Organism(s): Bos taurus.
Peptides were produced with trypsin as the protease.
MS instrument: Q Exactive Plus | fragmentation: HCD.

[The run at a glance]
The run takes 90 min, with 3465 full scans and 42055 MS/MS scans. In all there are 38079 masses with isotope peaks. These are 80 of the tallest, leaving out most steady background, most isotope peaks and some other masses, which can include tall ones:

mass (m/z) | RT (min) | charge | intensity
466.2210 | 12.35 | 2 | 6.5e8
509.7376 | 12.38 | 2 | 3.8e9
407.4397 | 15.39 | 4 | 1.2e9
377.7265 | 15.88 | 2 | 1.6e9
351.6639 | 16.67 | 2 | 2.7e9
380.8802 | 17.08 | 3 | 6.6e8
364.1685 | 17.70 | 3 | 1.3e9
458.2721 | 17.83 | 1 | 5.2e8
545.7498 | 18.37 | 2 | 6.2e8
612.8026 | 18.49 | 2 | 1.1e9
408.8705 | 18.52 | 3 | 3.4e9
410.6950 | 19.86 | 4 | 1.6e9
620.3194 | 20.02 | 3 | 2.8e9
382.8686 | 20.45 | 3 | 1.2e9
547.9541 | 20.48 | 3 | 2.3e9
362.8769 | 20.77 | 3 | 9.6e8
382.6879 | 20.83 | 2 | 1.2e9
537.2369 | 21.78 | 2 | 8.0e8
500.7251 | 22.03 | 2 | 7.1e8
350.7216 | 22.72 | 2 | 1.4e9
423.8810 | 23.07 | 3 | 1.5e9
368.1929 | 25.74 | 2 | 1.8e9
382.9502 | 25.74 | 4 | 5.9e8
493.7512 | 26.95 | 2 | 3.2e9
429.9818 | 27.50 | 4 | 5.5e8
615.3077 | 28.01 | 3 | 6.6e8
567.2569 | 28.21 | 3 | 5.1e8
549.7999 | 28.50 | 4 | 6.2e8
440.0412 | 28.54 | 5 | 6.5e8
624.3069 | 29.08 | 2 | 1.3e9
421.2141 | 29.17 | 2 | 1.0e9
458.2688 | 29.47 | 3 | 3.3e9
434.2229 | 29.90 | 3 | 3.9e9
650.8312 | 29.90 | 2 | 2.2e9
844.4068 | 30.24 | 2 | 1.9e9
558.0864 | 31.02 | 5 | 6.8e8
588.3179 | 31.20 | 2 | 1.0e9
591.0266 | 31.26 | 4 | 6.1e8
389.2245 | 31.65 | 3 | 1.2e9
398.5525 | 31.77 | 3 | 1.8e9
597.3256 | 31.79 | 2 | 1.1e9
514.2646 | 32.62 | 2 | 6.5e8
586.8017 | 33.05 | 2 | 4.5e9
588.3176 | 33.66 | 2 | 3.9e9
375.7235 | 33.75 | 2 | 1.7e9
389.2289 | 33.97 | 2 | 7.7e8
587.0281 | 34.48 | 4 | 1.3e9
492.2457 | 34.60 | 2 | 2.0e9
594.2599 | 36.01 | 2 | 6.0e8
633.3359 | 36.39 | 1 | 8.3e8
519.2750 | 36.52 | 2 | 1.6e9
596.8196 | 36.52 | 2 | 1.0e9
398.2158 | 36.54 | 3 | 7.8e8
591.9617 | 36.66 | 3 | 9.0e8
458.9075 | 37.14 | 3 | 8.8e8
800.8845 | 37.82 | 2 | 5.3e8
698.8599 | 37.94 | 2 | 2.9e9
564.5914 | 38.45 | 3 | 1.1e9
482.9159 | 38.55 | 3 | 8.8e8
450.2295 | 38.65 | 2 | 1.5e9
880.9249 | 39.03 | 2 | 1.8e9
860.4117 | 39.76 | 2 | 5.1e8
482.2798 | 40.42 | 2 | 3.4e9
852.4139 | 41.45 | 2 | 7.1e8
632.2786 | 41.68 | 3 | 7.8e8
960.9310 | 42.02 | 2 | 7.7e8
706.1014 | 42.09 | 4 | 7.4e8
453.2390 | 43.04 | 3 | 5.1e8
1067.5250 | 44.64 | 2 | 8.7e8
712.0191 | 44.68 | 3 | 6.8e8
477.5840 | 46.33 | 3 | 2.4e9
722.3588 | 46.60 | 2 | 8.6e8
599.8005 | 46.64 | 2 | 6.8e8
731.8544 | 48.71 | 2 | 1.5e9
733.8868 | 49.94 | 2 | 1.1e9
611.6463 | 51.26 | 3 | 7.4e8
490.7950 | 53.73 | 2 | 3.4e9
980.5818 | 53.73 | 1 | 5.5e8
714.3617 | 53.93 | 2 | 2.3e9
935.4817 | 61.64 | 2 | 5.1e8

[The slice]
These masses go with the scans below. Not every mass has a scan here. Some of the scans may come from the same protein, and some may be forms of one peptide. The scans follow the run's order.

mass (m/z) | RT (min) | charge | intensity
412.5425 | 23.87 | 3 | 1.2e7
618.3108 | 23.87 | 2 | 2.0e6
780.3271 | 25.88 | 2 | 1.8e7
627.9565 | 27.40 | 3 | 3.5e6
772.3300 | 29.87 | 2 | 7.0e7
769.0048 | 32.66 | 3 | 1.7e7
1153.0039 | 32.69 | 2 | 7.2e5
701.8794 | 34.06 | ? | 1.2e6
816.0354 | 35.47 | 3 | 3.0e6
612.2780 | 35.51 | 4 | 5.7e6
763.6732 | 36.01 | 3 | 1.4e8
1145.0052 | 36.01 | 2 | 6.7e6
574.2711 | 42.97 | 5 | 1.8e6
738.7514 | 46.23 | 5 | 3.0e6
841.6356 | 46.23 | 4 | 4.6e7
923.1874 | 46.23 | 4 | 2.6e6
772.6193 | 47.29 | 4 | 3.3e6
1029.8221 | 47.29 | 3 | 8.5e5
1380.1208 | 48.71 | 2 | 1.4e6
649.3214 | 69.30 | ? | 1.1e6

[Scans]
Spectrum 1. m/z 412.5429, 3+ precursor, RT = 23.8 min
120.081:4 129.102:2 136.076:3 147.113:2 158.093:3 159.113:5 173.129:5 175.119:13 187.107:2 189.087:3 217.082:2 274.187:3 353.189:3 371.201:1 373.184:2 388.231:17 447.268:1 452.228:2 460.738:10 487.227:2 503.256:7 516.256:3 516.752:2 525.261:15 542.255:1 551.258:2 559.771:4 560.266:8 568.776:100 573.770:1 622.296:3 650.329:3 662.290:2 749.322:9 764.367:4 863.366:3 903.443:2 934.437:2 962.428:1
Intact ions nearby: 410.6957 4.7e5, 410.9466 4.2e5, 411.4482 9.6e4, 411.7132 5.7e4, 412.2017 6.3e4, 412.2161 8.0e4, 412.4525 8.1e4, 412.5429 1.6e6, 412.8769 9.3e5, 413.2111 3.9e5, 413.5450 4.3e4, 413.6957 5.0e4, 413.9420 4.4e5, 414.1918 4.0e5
Peptide call: VSERNFDNVR
Est. probability: 0.99
Protein: Beta-crystallin A3 (CRYBA1, P11843)
Peak assignments:
ion	m/z
y1	175.119
y2	274.187
y3	388.231
y4	503.256
y5	650.329
y6	764.367
y7^2+	460.738
y8^2+	525.261
y9^2+	568.776
b2	187.107
b8	962.428
y1-17	158.093
y3-17	371.201
y7-17	903.443
y7-17^2+	452.228
y8-18^2+	516.256
y8-17^2+	516.752
y9-18^2+	559.771
y9-17^2+	560.266
a2	159.113
a8	934.437
int SE-28	189.087
int SE	217.082
int SER	373.184
int SERN	487.227
imm. F	120.081

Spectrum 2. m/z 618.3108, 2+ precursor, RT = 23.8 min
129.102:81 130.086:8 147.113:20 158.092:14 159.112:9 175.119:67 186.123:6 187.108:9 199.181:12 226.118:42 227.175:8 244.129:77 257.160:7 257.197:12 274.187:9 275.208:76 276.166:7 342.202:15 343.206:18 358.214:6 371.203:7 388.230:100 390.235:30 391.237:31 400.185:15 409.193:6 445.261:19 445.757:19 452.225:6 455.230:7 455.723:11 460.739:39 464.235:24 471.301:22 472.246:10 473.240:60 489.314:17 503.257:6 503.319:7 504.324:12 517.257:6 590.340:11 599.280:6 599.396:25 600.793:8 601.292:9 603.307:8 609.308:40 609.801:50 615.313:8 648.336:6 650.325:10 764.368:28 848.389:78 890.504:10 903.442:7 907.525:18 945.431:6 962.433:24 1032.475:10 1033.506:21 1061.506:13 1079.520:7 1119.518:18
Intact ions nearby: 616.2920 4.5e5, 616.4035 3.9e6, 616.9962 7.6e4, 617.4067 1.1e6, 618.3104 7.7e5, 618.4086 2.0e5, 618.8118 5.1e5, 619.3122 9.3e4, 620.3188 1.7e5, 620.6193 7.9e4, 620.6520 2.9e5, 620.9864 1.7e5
The same neutral mass as scan 1, in a different charge state and at about the same time. The peaks in common include that scan's b8, y1, y2, y3, y4, y5, y6 and y7^2+.
Peptide call: VSERNFDNVR
Est. probability: 0.99
Protein: Beta-crystallin A3 (CRYBA1, P11843)
Peak assignments:
ion	m/z
y1	175.119
y2	274.187
y3	388.230
y4	503.257
y5	650.325
y6	764.368
y7^2+	460.739
b2	187.108
b7	848.389
b8	962.433
b9	1061.506
y1-17	158.092
y2-17	257.160
y3-17	371.203
y7-17	903.442
y7-17^2+	452.225
y9-17	1119.518
b4-17	455.230
a2	159.112
a9	1033.506
parent-18^2+	609.308
parent-17^2+	609.801

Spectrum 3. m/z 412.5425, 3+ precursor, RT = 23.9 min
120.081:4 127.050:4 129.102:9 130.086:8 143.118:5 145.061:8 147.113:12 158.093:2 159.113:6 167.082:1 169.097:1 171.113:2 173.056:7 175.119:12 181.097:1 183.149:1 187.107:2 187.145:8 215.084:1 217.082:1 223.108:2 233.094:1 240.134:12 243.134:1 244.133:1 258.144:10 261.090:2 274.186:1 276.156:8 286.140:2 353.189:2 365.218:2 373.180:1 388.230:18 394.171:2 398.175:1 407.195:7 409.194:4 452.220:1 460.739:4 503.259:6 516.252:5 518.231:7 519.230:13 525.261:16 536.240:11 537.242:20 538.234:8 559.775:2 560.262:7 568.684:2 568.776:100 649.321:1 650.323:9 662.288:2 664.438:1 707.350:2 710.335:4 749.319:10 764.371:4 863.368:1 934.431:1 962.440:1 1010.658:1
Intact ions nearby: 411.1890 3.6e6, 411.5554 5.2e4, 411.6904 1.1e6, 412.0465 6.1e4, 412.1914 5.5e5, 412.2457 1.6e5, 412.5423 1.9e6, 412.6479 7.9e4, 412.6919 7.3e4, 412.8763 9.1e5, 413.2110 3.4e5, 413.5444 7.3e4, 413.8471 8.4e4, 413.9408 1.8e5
Same precursor as scan 1 and at about the same time. The peaks in common include scan 1's y2, y3, y4, y5, y6, y7^2+, y8^2+ and y9^2+.
Peptide call: VSERNFDNVR
Est. probability: 0.99
Protein: Beta-crystallin A3 (CRYBA1, P11843)
Peak assignments:
ion	m/z
y1	175.119
y2	274.186
y3	388.230
y4	503.259
y5	650.323
y6	764.371
y7^2+	460.739
y8^2+	525.261
y9^2+	568.776
b2	187.107
b8	962.440
y1-17	158.093
y7-17^2+	452.220
y8-18^2+	516.252
y9-18^2+	559.775
y9-17^2+	560.262
b2-18	169.097
a2	159.113
int SE	217.082
int SER	373.180
imm. F	120.081

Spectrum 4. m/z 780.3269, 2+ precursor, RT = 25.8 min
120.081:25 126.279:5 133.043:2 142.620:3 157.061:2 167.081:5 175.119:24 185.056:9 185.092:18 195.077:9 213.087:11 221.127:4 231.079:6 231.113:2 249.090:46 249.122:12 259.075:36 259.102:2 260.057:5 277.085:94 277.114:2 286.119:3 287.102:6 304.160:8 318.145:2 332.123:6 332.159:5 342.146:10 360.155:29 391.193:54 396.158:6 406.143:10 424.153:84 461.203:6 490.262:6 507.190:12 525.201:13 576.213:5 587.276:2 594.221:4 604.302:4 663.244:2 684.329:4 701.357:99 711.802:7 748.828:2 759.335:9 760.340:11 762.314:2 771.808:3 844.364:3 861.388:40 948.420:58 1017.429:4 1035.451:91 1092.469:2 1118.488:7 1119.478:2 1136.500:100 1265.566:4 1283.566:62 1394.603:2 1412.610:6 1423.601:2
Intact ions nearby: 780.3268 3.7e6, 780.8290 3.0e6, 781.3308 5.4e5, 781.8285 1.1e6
Peptide call: M(ox)EFTSSC(cam)PNVSER
Est. probability: 0.99
Protein: Beta-crystallin A3 (CRYBA1, P11843)
Peak assignments:
ion	m/z
y1	175.119
y2	304.160
y3	391.193
y4	490.262
y5	604.302
y6	701.357
y7	861.388
y8	948.420
y9	1035.451
y10	1136.500
y11	1283.566
y12	1412.610
b2	277.085
b3	424.153
b4	525.201
y5-17	587.276
y6-17	684.329
y7-17	844.364
y10-18	1118.488
y10-17	1119.478
y11-18	1265.566
y12-18	1394.603
b2-64	213.087
b2-18	259.075
b3-64	360.155
b3-18	406.143
b4-64	461.203
b4-18	507.190
b5-18	594.221
a2	249.090
a3	396.158
parent-17^2+	771.808
int FT-28	221.127
int FT-18	231.113
int FT	249.122
imm. F	120.081
imm. C(cam)	133.043

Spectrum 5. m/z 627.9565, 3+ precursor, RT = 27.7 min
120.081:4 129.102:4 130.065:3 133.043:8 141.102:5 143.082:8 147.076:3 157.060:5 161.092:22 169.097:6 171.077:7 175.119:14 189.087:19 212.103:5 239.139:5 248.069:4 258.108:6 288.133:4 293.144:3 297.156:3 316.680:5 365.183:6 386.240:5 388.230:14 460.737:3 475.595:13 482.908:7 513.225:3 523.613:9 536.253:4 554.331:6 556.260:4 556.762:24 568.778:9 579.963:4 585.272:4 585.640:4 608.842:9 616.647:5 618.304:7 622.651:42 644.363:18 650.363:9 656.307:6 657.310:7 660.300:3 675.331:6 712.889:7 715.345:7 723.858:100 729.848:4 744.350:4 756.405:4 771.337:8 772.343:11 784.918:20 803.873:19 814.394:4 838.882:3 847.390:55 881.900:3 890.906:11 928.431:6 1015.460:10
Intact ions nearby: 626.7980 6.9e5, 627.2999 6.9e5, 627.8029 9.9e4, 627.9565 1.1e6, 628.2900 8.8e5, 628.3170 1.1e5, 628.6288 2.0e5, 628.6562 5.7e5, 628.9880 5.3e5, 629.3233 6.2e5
Compared with scan 2, the neutral mass is about 646.24 Da heavier. The peaks in common include that scan's y1, y3 and y7^2+.
Peptide call: TSSC(cam)PNVSERNFDNVR
Est. probability: 0.99
Protein: Beta-crystallin A3 (CRYBA1, P11843)
Peak assignments:
ion	m/z
y1	175.119
y3	388.230
y7^2+	460.737
y9^2+	568.778
y10^2+	618.304
y11^2+	675.331
y12^2+	723.858
y13^2+	803.873
y13^3+	536.253
y14^2+	847.390
y15^2+	890.906
b2	189.087
y12-17^2+	715.345
y14-17^2+	838.882
y15-18^2+	881.900
b2-18	171.077
b3-18	258.108
a2	161.092
int PN	212.103
int SC(cam)	248.069
imm. F	120.081
imm. C(cam)	133.043

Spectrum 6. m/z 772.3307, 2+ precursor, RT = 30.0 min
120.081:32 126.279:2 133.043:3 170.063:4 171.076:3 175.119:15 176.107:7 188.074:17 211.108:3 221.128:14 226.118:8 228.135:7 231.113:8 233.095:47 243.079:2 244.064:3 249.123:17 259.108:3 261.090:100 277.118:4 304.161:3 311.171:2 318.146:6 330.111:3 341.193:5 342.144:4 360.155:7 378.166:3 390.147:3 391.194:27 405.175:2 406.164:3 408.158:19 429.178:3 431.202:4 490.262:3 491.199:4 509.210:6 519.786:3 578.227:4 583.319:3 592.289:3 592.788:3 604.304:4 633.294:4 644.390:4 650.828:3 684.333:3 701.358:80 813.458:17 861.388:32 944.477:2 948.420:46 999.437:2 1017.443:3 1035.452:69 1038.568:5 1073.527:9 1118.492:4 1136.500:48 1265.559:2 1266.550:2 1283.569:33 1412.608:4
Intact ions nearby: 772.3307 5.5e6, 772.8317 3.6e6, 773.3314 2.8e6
Relative to scan 4, the neutral mass is about 15.99 Da lighter. Shared peaks include scan 4's y5, y6, y7, y8, y9, y10, y11 and y12. Moved by the same mass: that scan's b2 to 261.090, b3 to 408.158, b4 to 509.210.
Peptide call: MEFTSSC(cam)PNVSER
Est. probability: 0.99
Protein: Beta-crystallin A3 (CRYBA1, P11843)
Peak assignments:
ion	m/z
y1	175.119
y2	304.161
y3	391.194
y4	490.262
y5	604.304
y6	701.358
y7	861.388
y7^2+	431.202
y8	948.420
y9	1035.452
y10	1136.500
y11	1283.569
y12	1412.608
b2	261.090
b3	408.158
b4	509.210
y6-17	684.333
y9-18	1017.443
y10-18	1118.492
y11-18	1265.559
y11-17	1266.550
b2-18	243.079
b3-18	390.147
b4-18	491.199
b5-18	578.227
a2	233.095
int FT-28	221.128
int FT-18	231.113
int FT	249.123
int EF-18	259.108
int EF	277.118
int PNV	311.171
int EFT-18	360.155
int EFT	378.166
imm. F	120.081
imm. C(cam)	133.043

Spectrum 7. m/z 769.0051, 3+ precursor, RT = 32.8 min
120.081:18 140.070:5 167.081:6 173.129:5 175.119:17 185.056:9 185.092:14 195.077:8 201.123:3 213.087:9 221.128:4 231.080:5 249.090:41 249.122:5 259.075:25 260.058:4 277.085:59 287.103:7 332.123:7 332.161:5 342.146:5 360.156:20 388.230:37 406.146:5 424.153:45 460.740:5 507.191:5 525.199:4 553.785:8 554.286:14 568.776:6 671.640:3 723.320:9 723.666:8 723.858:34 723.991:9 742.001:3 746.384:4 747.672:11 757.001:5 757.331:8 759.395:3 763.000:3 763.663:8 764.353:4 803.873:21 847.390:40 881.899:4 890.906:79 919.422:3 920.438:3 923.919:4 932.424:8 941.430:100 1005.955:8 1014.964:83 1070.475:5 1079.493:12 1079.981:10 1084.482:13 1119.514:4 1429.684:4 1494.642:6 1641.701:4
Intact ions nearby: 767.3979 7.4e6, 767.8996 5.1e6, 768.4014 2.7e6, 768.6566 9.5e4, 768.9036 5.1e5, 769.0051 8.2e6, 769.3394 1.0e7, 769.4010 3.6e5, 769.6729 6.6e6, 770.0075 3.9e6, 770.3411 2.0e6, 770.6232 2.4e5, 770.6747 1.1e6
Against scan 4, the neutral mass is about 745.35 Da heavier. Recurring here: that scan's b2, b3, b4 and y1.
Peptide call: M(ox)EFTSSC(cam)PNVSERNFDNVR
Est. probability: 0.99
Protein: Beta-crystallin A3 (CRYBA1, P11843)
Peak assignments:
ion	m/z
y1	175.119
y3	388.230
y7^2+	460.740
y9^2+	568.776
y12^2+	723.858
y13^2+	803.873
y14^2+	847.390
y15^2+	890.906
y16^2+	941.430
y17^2+	1014.964
y18^2+	1079.493
b2	277.085
b3	424.153
b4	525.199
y9-17	1119.514
y12-17	1429.684
y15-18^2+	881.899
y16-18^2+	932.424
y17-18^2+	1005.955
y18-18^2+	1070.475
b2-64	213.087
b2-18	259.075
b3-64	360.156
b3-18	406.146
b4-18	507.191
a2	249.090
parent-64^3+	747.672
parent-18^3+	763.000
int FT-28	221.128
int FT	249.122
imm. F	120.081

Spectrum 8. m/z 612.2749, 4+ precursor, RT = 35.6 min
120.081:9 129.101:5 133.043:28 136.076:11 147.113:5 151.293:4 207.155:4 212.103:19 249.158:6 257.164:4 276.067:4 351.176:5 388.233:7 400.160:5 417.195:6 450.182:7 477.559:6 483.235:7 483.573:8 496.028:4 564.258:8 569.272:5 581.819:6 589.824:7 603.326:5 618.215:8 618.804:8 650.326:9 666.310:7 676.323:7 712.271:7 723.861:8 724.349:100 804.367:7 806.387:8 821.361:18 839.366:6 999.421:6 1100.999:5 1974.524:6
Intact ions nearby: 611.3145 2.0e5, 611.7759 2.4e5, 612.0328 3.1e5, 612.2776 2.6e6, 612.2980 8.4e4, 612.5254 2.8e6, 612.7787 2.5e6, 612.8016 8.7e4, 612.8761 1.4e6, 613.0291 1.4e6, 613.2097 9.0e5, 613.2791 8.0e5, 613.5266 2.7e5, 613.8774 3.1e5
Peptide call: RMEFTSSC(cam)PNVSERN(deam)FDNVR
Est. probability: 0.85
Protein: Beta-crystallin A3 (CRYBA1, P11843)
Peak assignments:
ion	m/z
y3	388.233
y5	650.326
y9^2+	569.272
y10^2+	618.804
y12^2+	724.349
y12^3+	483.235
y13^2+	804.367
b3	417.195
b4	564.258
b7	839.366
b8	999.421
y2-17	257.164
b3-17	400.160
b7-18	821.361
int PN	212.103
imm. F	120.081
imm. C(cam)	133.043
y12^3+ isotope	483.573

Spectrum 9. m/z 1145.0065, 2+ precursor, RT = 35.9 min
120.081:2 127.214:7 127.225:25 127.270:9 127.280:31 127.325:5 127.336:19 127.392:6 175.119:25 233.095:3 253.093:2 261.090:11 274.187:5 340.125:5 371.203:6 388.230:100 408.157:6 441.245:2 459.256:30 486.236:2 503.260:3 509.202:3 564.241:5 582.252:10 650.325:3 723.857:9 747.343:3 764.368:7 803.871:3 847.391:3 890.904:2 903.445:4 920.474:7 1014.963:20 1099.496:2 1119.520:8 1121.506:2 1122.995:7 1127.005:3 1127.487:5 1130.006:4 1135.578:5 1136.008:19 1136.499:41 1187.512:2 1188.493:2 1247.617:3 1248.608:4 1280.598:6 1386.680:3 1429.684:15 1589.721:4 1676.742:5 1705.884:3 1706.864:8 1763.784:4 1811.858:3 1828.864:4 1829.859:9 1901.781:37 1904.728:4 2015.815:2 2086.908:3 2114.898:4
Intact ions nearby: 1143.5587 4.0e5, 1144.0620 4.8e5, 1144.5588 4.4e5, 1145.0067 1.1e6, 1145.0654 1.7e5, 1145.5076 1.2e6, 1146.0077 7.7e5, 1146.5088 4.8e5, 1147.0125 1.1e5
Compared with scan 7, this peptide measures about 16.00 Da lighter. Recurring here: that scan's y1, y3, y12^2+, y13^2+, y14^2+, y15^2+ and y17^2+. Moved by the same mass: scan 7's b2 to 261.090, b3 to 408.157, b4 to 509.202.
Peptide call: MEFTSSC(cam)PNVSERNFDNVR
Est. probability: 0.99
Protein: Beta-crystallin A3 (CRYBA1, P11843)
Peak assignments:
ion	m/z
y1	175.119
y2	274.187
y3	388.230
y4	503.260
y5	650.325
y6	764.368
y7	920.474
y12^2+	723.857
y13^2+	803.871
y14^2+	847.391
y15^2+	890.904
y17^2+	1014.963
b2	261.090
b3	408.157
b4	509.202
b16	1901.781
b17	2015.815
b18	2114.898
y3-17	371.203
y6-17	747.343
y7-17	903.445
y9-17	1119.520
y12-17	1429.684
y13-17	1589.721
y14-17	1676.742
y15-17	1763.784
a2	233.095
parent-18^2+	1136.008
parent-17^2+	1136.499
imm. F	120.081

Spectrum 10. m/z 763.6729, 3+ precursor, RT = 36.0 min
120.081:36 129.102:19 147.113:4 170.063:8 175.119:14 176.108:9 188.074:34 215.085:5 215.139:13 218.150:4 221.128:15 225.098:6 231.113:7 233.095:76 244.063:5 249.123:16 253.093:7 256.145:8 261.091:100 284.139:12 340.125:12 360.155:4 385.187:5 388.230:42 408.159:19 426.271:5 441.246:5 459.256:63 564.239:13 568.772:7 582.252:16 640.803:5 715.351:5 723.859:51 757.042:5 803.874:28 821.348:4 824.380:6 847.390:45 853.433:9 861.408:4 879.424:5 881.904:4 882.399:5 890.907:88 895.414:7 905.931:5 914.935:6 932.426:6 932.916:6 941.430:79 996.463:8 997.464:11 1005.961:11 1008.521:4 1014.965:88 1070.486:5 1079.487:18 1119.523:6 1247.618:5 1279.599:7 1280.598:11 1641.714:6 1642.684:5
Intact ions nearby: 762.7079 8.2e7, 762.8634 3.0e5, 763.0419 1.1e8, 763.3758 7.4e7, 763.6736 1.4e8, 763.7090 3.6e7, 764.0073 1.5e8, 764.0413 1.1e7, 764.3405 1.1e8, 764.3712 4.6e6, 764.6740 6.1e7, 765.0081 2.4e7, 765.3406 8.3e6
The same neutral mass as scan 9, in a different charge state and at about the same time. Shared peaks include scan 9's b3, y1, y3, y12^2+, y13^2+, y14^2+, y15^2+ and y17^2+.
Peptide call: MEFTSSC(cam)PNVSERNFDNVR
Est. probability: 0.99
Protein: Beta-crystallin A3 (CRYBA1, P11843)
Peak assignments:
ion	m/z
y1	175.119
y3	388.230
y9^2+	568.772
y12^2+	723.859
y13^2+	803.874
y14^2+	847.390
y15^2+	890.907
y16^2+	941.430
y17^2+	1014.965
y18^2+	1079.487
b2	261.091
b3	408.159
y9-17	1119.523
y12-17^2+	715.351
y15-18^2+	881.904
y15-17^2+	882.399
y16-18^2+	932.426
y16-17^2+	932.916
y17-18^2+	1005.961
y18-18^2+	1070.486
a2	233.095
int FT-28	221.128
int FT-18	231.113
int FT	249.123
imm. F	120.081
Likely also present: EISHDPSLKPWTASYDPGSAK/3 at m/z 762.71, with y1 147.113, y2 218.150, y5 459.256, b5 582.252, y8 824.380, b8 879.424, y9 895.414, y10 996.463, y12 1279.599

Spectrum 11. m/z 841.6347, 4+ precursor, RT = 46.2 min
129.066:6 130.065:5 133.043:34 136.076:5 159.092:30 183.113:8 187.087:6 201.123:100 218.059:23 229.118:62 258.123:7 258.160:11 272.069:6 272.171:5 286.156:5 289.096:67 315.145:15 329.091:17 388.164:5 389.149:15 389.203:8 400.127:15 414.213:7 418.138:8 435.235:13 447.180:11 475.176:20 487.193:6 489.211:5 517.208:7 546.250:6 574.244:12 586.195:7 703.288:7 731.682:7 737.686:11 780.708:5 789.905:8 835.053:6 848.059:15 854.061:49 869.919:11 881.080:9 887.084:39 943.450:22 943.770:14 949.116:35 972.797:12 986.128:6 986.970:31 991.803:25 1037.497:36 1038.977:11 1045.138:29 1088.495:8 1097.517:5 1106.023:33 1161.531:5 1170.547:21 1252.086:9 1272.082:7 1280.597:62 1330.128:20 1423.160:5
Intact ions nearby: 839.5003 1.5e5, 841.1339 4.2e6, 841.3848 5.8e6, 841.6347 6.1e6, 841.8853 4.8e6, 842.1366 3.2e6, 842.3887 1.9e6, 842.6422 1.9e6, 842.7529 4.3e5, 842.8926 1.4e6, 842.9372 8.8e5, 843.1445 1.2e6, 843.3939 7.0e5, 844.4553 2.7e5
Peptide call: VEC(cam)GAWVGYEHTSFC(cam)GQQFVLERGEYPR picked at isotope +2
Est. probability: 0.99
Protein: Beta-crystallin A3 (CRYBA1, P11843)
Peak assignments:
ion	m/z
y2	272.171
y3	435.235
y6^2+	389.203
y13^2+	789.905
y14^2+	869.919
y15^2+	943.450
y16^2+	986.970
y17^2+	1037.497
y18^2+	1106.023
y18^3+	737.686
y19^2+	1170.547
y20^2+	1252.086
y20^3+	835.053
y21^2+	1280.597
y21^3+	854.061
y22^2+	1330.128
y22^3+	887.084
y23^2+	1423.160
y23^3+	949.116
y24^3+	972.797
y25^3+	991.803
y26^3+	1045.138
b2	229.118
b3	389.149
b5	517.208
b6	703.288
y18-17^2+	1097.517
y19-18^2+	1161.531
y21-17^2+	1272.082
a2	201.123
a5	489.211
int GA	129.066
int C(cam)G	218.059
int AW	258.123
int WV-28	258.160
int WV	286.156
int C(cam)GA	289.096
int GAW	315.145
int GAWV	414.213
int EC(cam)GA	418.138
int C(cam)GAW	475.176
int GYEH	487.193
imm. C(cam)	133.043
imm. Y	136.076
imm. W	159.092

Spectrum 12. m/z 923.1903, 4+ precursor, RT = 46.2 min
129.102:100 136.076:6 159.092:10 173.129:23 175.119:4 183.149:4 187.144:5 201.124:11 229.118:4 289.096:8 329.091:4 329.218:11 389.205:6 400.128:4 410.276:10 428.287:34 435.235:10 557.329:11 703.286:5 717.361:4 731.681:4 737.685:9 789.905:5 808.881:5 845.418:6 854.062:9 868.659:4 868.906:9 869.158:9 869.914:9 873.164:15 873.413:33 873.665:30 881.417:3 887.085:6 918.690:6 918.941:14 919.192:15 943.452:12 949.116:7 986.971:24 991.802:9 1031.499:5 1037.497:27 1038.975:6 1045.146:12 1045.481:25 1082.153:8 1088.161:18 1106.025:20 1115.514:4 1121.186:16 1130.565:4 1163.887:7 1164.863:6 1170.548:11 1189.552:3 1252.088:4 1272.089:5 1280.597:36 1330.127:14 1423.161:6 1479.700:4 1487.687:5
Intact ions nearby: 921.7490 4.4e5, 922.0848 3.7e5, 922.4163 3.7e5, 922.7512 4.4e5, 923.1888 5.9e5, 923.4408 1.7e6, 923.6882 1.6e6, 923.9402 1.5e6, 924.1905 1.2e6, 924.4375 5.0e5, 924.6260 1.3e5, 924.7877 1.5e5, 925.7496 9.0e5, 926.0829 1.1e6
Peptide call: SLKVEC(cam)GAWVGYEHTSFC(cam)GQQFVLERGEYPR
Est. probability: 0.99
Protein: Beta-crystallin A3 (CRYBA1, P11843)
Peak assignments:
ion	m/z
y1	175.119
y3	435.235
y6^2+	389.205
y13^2+	789.905
y14^2+	869.914
y15^2+	943.452
y16^2+	986.971
y17^2+	1037.497
y18^2+	1106.025
y18^3+	737.685
y19^2+	1170.548
y20^2+	1252.088
y21^2+	1280.597
y21^3+	854.062
y22^2+	1330.127
y22^3+	887.085
y23^2+	1423.161
y23^3+	949.116
y25^3+	991.802
y26^3+	1045.146
y27^3+	1088.161
y28^3+	1121.186
y29^3+	1163.887
y29^4+	873.164
b2	201.124
b3	329.218
b4	428.287
b5	557.329
b6	717.361
b8	845.418
b9	1031.499
b10	1130.565
b13	1479.700
b14^2+	808.881
b4-18	410.276
a2	173.129
parent-18^4+	918.690
int VE	229.118
int C(cam)GA	289.096
imm. Y	136.076
imm. W	159.092
y29^4+ isotope	873.413
y29^4+ 2nd isotope	873.665
parent-18^4+ isotope	918.941
parent-18^4+ 2nd isotope	919.192
y26^3+ isotope	1045.481

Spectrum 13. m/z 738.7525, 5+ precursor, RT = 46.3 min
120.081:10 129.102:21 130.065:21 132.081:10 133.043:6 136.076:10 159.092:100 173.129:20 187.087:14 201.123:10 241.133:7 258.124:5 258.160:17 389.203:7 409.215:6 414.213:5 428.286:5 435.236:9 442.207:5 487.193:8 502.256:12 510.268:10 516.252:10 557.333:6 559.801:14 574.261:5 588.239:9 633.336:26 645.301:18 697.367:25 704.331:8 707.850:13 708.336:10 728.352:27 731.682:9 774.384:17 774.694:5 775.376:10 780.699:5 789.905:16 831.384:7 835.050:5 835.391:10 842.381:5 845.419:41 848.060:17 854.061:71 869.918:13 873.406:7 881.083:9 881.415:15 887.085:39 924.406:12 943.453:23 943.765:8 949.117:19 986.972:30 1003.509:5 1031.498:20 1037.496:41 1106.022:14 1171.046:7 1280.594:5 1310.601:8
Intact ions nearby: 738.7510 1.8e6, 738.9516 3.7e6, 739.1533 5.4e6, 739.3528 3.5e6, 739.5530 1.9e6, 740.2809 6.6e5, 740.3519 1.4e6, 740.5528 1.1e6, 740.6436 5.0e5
Same neutral mass as scan 12, at another charge and at about the same time. Shared peaks include that scan's y15^2+, y16^2+, y17^2+, y18^2+, y21^2+, y21^3+, y22^3+ and y23^3+.
Peptide call: SLKVEC(cam)GAWVGYEHTSFC(cam)GQQFVLERGEYPR
Est. probability: 0.99
Protein: Beta-crystallin A3 (CRYBA1, P11843)
Peak assignments:
ion	m/z
y3	435.236
y6^2+	389.203
y8^2+	510.268
y9^2+	559.801
y10^2+	633.336
y11^2+	697.367
y13^2+	789.905
y14^2+	869.918
y15^2+	943.453
y16^2+	986.972
y17^2+	1037.496
y18^2+	1106.022
y19^3+	780.699
y20^3+	835.050
y21^2+	1280.594
y21^3+	854.061
y22^3+	887.085
y23^3+	949.117
b2	201.123
b4	428.286
b5	557.333
b7	774.384
b8	845.419
b9	1031.498
b9^2+	516.252
b8-18^2+	414.213
a2	173.129
a9	1003.509
int AW	258.124
int GYEH	487.193
imm. F	120.081
imm. C(cam)	133.043
imm. Y	136.076
imm. W	159.092
y20^3+ isotope	835.391

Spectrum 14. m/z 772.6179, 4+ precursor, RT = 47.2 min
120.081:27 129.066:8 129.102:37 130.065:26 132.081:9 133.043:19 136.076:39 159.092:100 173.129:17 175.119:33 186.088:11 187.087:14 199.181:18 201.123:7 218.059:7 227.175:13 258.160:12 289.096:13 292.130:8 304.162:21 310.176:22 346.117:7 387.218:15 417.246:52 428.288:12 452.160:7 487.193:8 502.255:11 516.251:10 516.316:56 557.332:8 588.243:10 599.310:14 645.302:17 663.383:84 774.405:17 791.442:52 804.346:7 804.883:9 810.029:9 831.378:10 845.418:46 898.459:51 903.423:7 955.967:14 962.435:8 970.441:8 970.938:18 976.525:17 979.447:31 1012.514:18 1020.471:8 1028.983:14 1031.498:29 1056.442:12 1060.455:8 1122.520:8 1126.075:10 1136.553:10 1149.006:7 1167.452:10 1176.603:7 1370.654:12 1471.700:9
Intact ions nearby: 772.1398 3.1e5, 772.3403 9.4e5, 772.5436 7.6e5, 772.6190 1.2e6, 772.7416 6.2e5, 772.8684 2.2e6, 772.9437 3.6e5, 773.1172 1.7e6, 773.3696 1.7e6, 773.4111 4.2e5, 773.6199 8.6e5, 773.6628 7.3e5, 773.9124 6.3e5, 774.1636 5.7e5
Against scan 13, this peptide measures about 602.28 Da lighter. Recurring here: that scan's b2, b4, b5, b8, b9 and b9^2+. Shifted by that mass, divided by the ion's charge: scan 13's y18^2+ to 804.883 (y13^2+ here), y21^2+ to 979.447 (y16^2+ here).
Peptide call: SLKVEC(cam)GAWVGYEHTSFC(cam)GQQFVLER
Est. probability: 0.99
Protein: Beta-crystallin A3 (CRYBA1, P11843)
Peak assignments:
ion	m/z
y1	175.119
y2	304.162
y3	417.246
y4	516.316
y5	663.383
y6	791.442
y8	976.525
y9	1136.553
y11	1370.654
y12	1471.700
y13^2+	804.883
y16^2+	979.447
y17^2+	1028.983
b2	201.123
b4	428.288
b5	557.332
b8	845.418
b9	1031.498
b9^2+	516.251
b20^2+	1149.006
y6-18^2+	387.218
y16-18^2+	970.441
y16-17^2+	970.938
y17-17^2+	1020.471
a2	173.129
int GA	129.066
int GQ	186.088
int C(cam)G	218.059
int C(cam)GA	289.096
int C(cam)GQ	346.117
int SFC(cam)G	452.160
int GYEH	487.193
imm. F	120.081
imm. C(cam)	133.043
imm. Y	136.076
imm. W	159.092

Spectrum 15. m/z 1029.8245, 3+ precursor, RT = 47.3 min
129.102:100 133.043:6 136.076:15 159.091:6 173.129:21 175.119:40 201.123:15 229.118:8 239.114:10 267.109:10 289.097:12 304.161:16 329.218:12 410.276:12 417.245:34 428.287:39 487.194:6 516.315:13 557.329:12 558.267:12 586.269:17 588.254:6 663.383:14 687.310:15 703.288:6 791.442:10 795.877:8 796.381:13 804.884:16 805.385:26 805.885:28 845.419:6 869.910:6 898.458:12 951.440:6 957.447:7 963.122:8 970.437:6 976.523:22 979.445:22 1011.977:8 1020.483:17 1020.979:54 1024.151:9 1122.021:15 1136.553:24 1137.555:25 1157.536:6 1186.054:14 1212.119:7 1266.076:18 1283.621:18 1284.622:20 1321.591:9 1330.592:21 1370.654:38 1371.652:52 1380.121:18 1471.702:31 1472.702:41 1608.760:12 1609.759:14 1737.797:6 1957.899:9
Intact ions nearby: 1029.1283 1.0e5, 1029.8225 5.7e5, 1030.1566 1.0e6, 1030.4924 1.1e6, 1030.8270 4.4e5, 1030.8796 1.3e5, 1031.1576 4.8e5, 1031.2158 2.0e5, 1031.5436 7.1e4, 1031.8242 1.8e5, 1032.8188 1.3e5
Same neutral mass as scan 14, at another charge and at about the same time. Recurring here: scan 14's y5, y6, y8, y9, y11, y12, y13^2+ and y16^2+.
Peptide call: SLKVEC(cam)GAWVGYEHTSFC(cam)GQQFVLER
Est. probability: 0.99
Protein: Beta-crystallin A3 (CRYBA1, P11843)
Peak assignments:
ion	m/z
y1	175.119
y2	304.161
y3	417.245
y4	516.315
y5	663.383
y6	791.442
y8	976.523
y9	1136.553
y10	1283.621
y11	1370.654
y12	1471.702
y13	1608.760
y13^2+	804.884
y14	1737.797
y16	1957.899
y16^2+	979.445
y18^2+	1122.021
y19^2+	1157.536
y20^2+	1186.054
y21^2+	1266.076
y22^2+	1330.592
y23^2+	1380.121
b2	201.123
b3	329.218
b4	428.287
b5	557.329
b8	845.419
y13-18^2+	795.877
y16-18^2+	970.437
y22-18^2+	1321.591
b4-18	410.276
a2	173.129
parent-17^3+	1024.151
int VE	229.118
int HT	239.114
int EH	267.109
int C(cam)GA	289.097
int GYEH	487.194
imm. C(cam)	133.043
imm. Y	136.076
imm. W	159.091
y13-18^2+ isotope	796.381
y13^2+ isotope	805.385
y13^2+ 2nd isotope	805.885
y9 isotope	1137.555
y10 isotope	1284.622
y11 isotope	1371.652
y12 isotope	1472.702
y13 isotope	1609.759

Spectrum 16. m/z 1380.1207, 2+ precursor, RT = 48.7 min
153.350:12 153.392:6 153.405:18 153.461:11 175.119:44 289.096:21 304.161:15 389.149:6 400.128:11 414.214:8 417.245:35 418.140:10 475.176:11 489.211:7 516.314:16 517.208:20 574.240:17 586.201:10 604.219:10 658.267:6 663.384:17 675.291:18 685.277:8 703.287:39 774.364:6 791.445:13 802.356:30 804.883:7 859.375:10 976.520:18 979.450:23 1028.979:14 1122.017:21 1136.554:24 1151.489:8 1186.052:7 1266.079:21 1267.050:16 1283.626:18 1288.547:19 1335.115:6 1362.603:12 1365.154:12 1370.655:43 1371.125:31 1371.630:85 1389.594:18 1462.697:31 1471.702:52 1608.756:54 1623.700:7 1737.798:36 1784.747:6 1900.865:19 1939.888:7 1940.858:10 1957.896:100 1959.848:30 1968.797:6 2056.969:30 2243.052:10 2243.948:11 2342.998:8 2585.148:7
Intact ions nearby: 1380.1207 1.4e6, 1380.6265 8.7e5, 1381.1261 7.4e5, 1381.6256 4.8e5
Compared with scan 14, this peptide measures about 328.22 Da lighter. Shared peaks include that scan's y6, y8, y9, y11, y12, y13^2+, y16^2+ and y17^2+. Shifted by that mass: that scan's b8 to 517.208 (b5 here), b9 to 703.287 (b6 here).
Peptide call: VEC(cam)GAWVGYEHTSFC(cam)GQQFVLER
Est. probability: 0.99
Protein: Beta-crystallin A3 (CRYBA1, P11843)
Peak assignments:
ion	m/z
y1	175.119
y2	304.161
y3	417.245
y4	516.314
y5	663.384
y6	791.445
y8	976.520
y9	1136.554
y10	1283.626
y11	1370.655
y12	1471.702
y13	1608.756
y13^2+	804.883
y14	1737.798
y15	1900.865
y16	1957.896
y16^2+	979.450
y17	2056.969
y17^2+	1028.979
y18	2243.052
y18^2+	1122.017
y20^2+	1186.052
y21^2+	1266.079
b3	389.149
b5	517.208
b6	703.287
b7	802.356
b8	859.375
b10	1151.489
b11	1288.547
b12	1389.594
b14	1623.700
b17	1968.797
b19	2243.948
b20	2342.998
b22	2585.148
y16-18	1939.888
y16-17	1940.858
b6-18	685.277
a5	489.211
a6	675.291
a7	774.364
parent-18^2+	1371.125
parent-17^2+	1371.630
int C(cam)GA	289.096
int GAWV	414.214
int EC(cam)GA	418.140
int C(cam)GAW	475.176

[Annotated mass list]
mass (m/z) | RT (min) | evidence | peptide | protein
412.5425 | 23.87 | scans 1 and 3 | VSERNFDNVR | CRYBA1
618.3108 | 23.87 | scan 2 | VSERNFDNVR | CRYBA1
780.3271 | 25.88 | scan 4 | M(ox)EFTSSC(cam)PNVSER | CRYBA1
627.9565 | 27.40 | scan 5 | TSSC(cam)PNVSERNFDNVR | CRYBA1
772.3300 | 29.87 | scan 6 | MEFTSSC(cam)PNVSER | CRYBA1
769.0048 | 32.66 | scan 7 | M(ox)EFTSSC(cam)PNVSERNFDNVR | CRYBA1
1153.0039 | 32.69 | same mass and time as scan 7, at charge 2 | M(ox)EFTSSC(cam)PNVSERNFDNVR | CRYBA1
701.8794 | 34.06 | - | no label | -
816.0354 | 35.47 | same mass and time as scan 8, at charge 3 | RMEFTSSC(cam)PNVSERN(deam)FDNVR | CRYBA1
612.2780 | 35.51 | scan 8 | RMEFTSSC(cam)PNVSERN(deam)FDNVR | CRYBA1
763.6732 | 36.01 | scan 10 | MEFTSSC(cam)PNVSERNFDNVR | CRYBA1
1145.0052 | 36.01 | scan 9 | MEFTSSC(cam)PNVSERNFDNVR | CRYBA1
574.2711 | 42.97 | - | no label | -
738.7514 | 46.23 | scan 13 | SLKVEC(cam)GAWVGYEHTSFC(cam)GQQFVLERGEYPR | CRYBA1
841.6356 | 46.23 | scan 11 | VEC(cam)GAWVGYEHTSFC(cam)GQQFVLERGEYPR picked at isotope +2 | CRYBA1
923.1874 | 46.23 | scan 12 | SLKVEC(cam)GAWVGYEHTSFC(cam)GQQFVLERGEYPR | CRYBA1
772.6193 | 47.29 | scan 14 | SLKVEC(cam)GAWVGYEHTSFC(cam)GQQFVLER | CRYBA1
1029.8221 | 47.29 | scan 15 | SLKVEC(cam)GAWVGYEHTSFC(cam)GQQFVLER | CRYBA1
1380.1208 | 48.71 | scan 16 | VEC(cam)GAWVGYEHTSFC(cam)GQQFVLER | CRYBA1
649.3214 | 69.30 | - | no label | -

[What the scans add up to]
- Scans 1, 2, 3, 4, 5, 6, 7, 8, 9, 10, 11, 12, 13, 14, 15 and 16: 9 peptides of Beta-crystallin A3 (CRYBA1, P11843). These scans cover residues 45-95 of its 215 residues.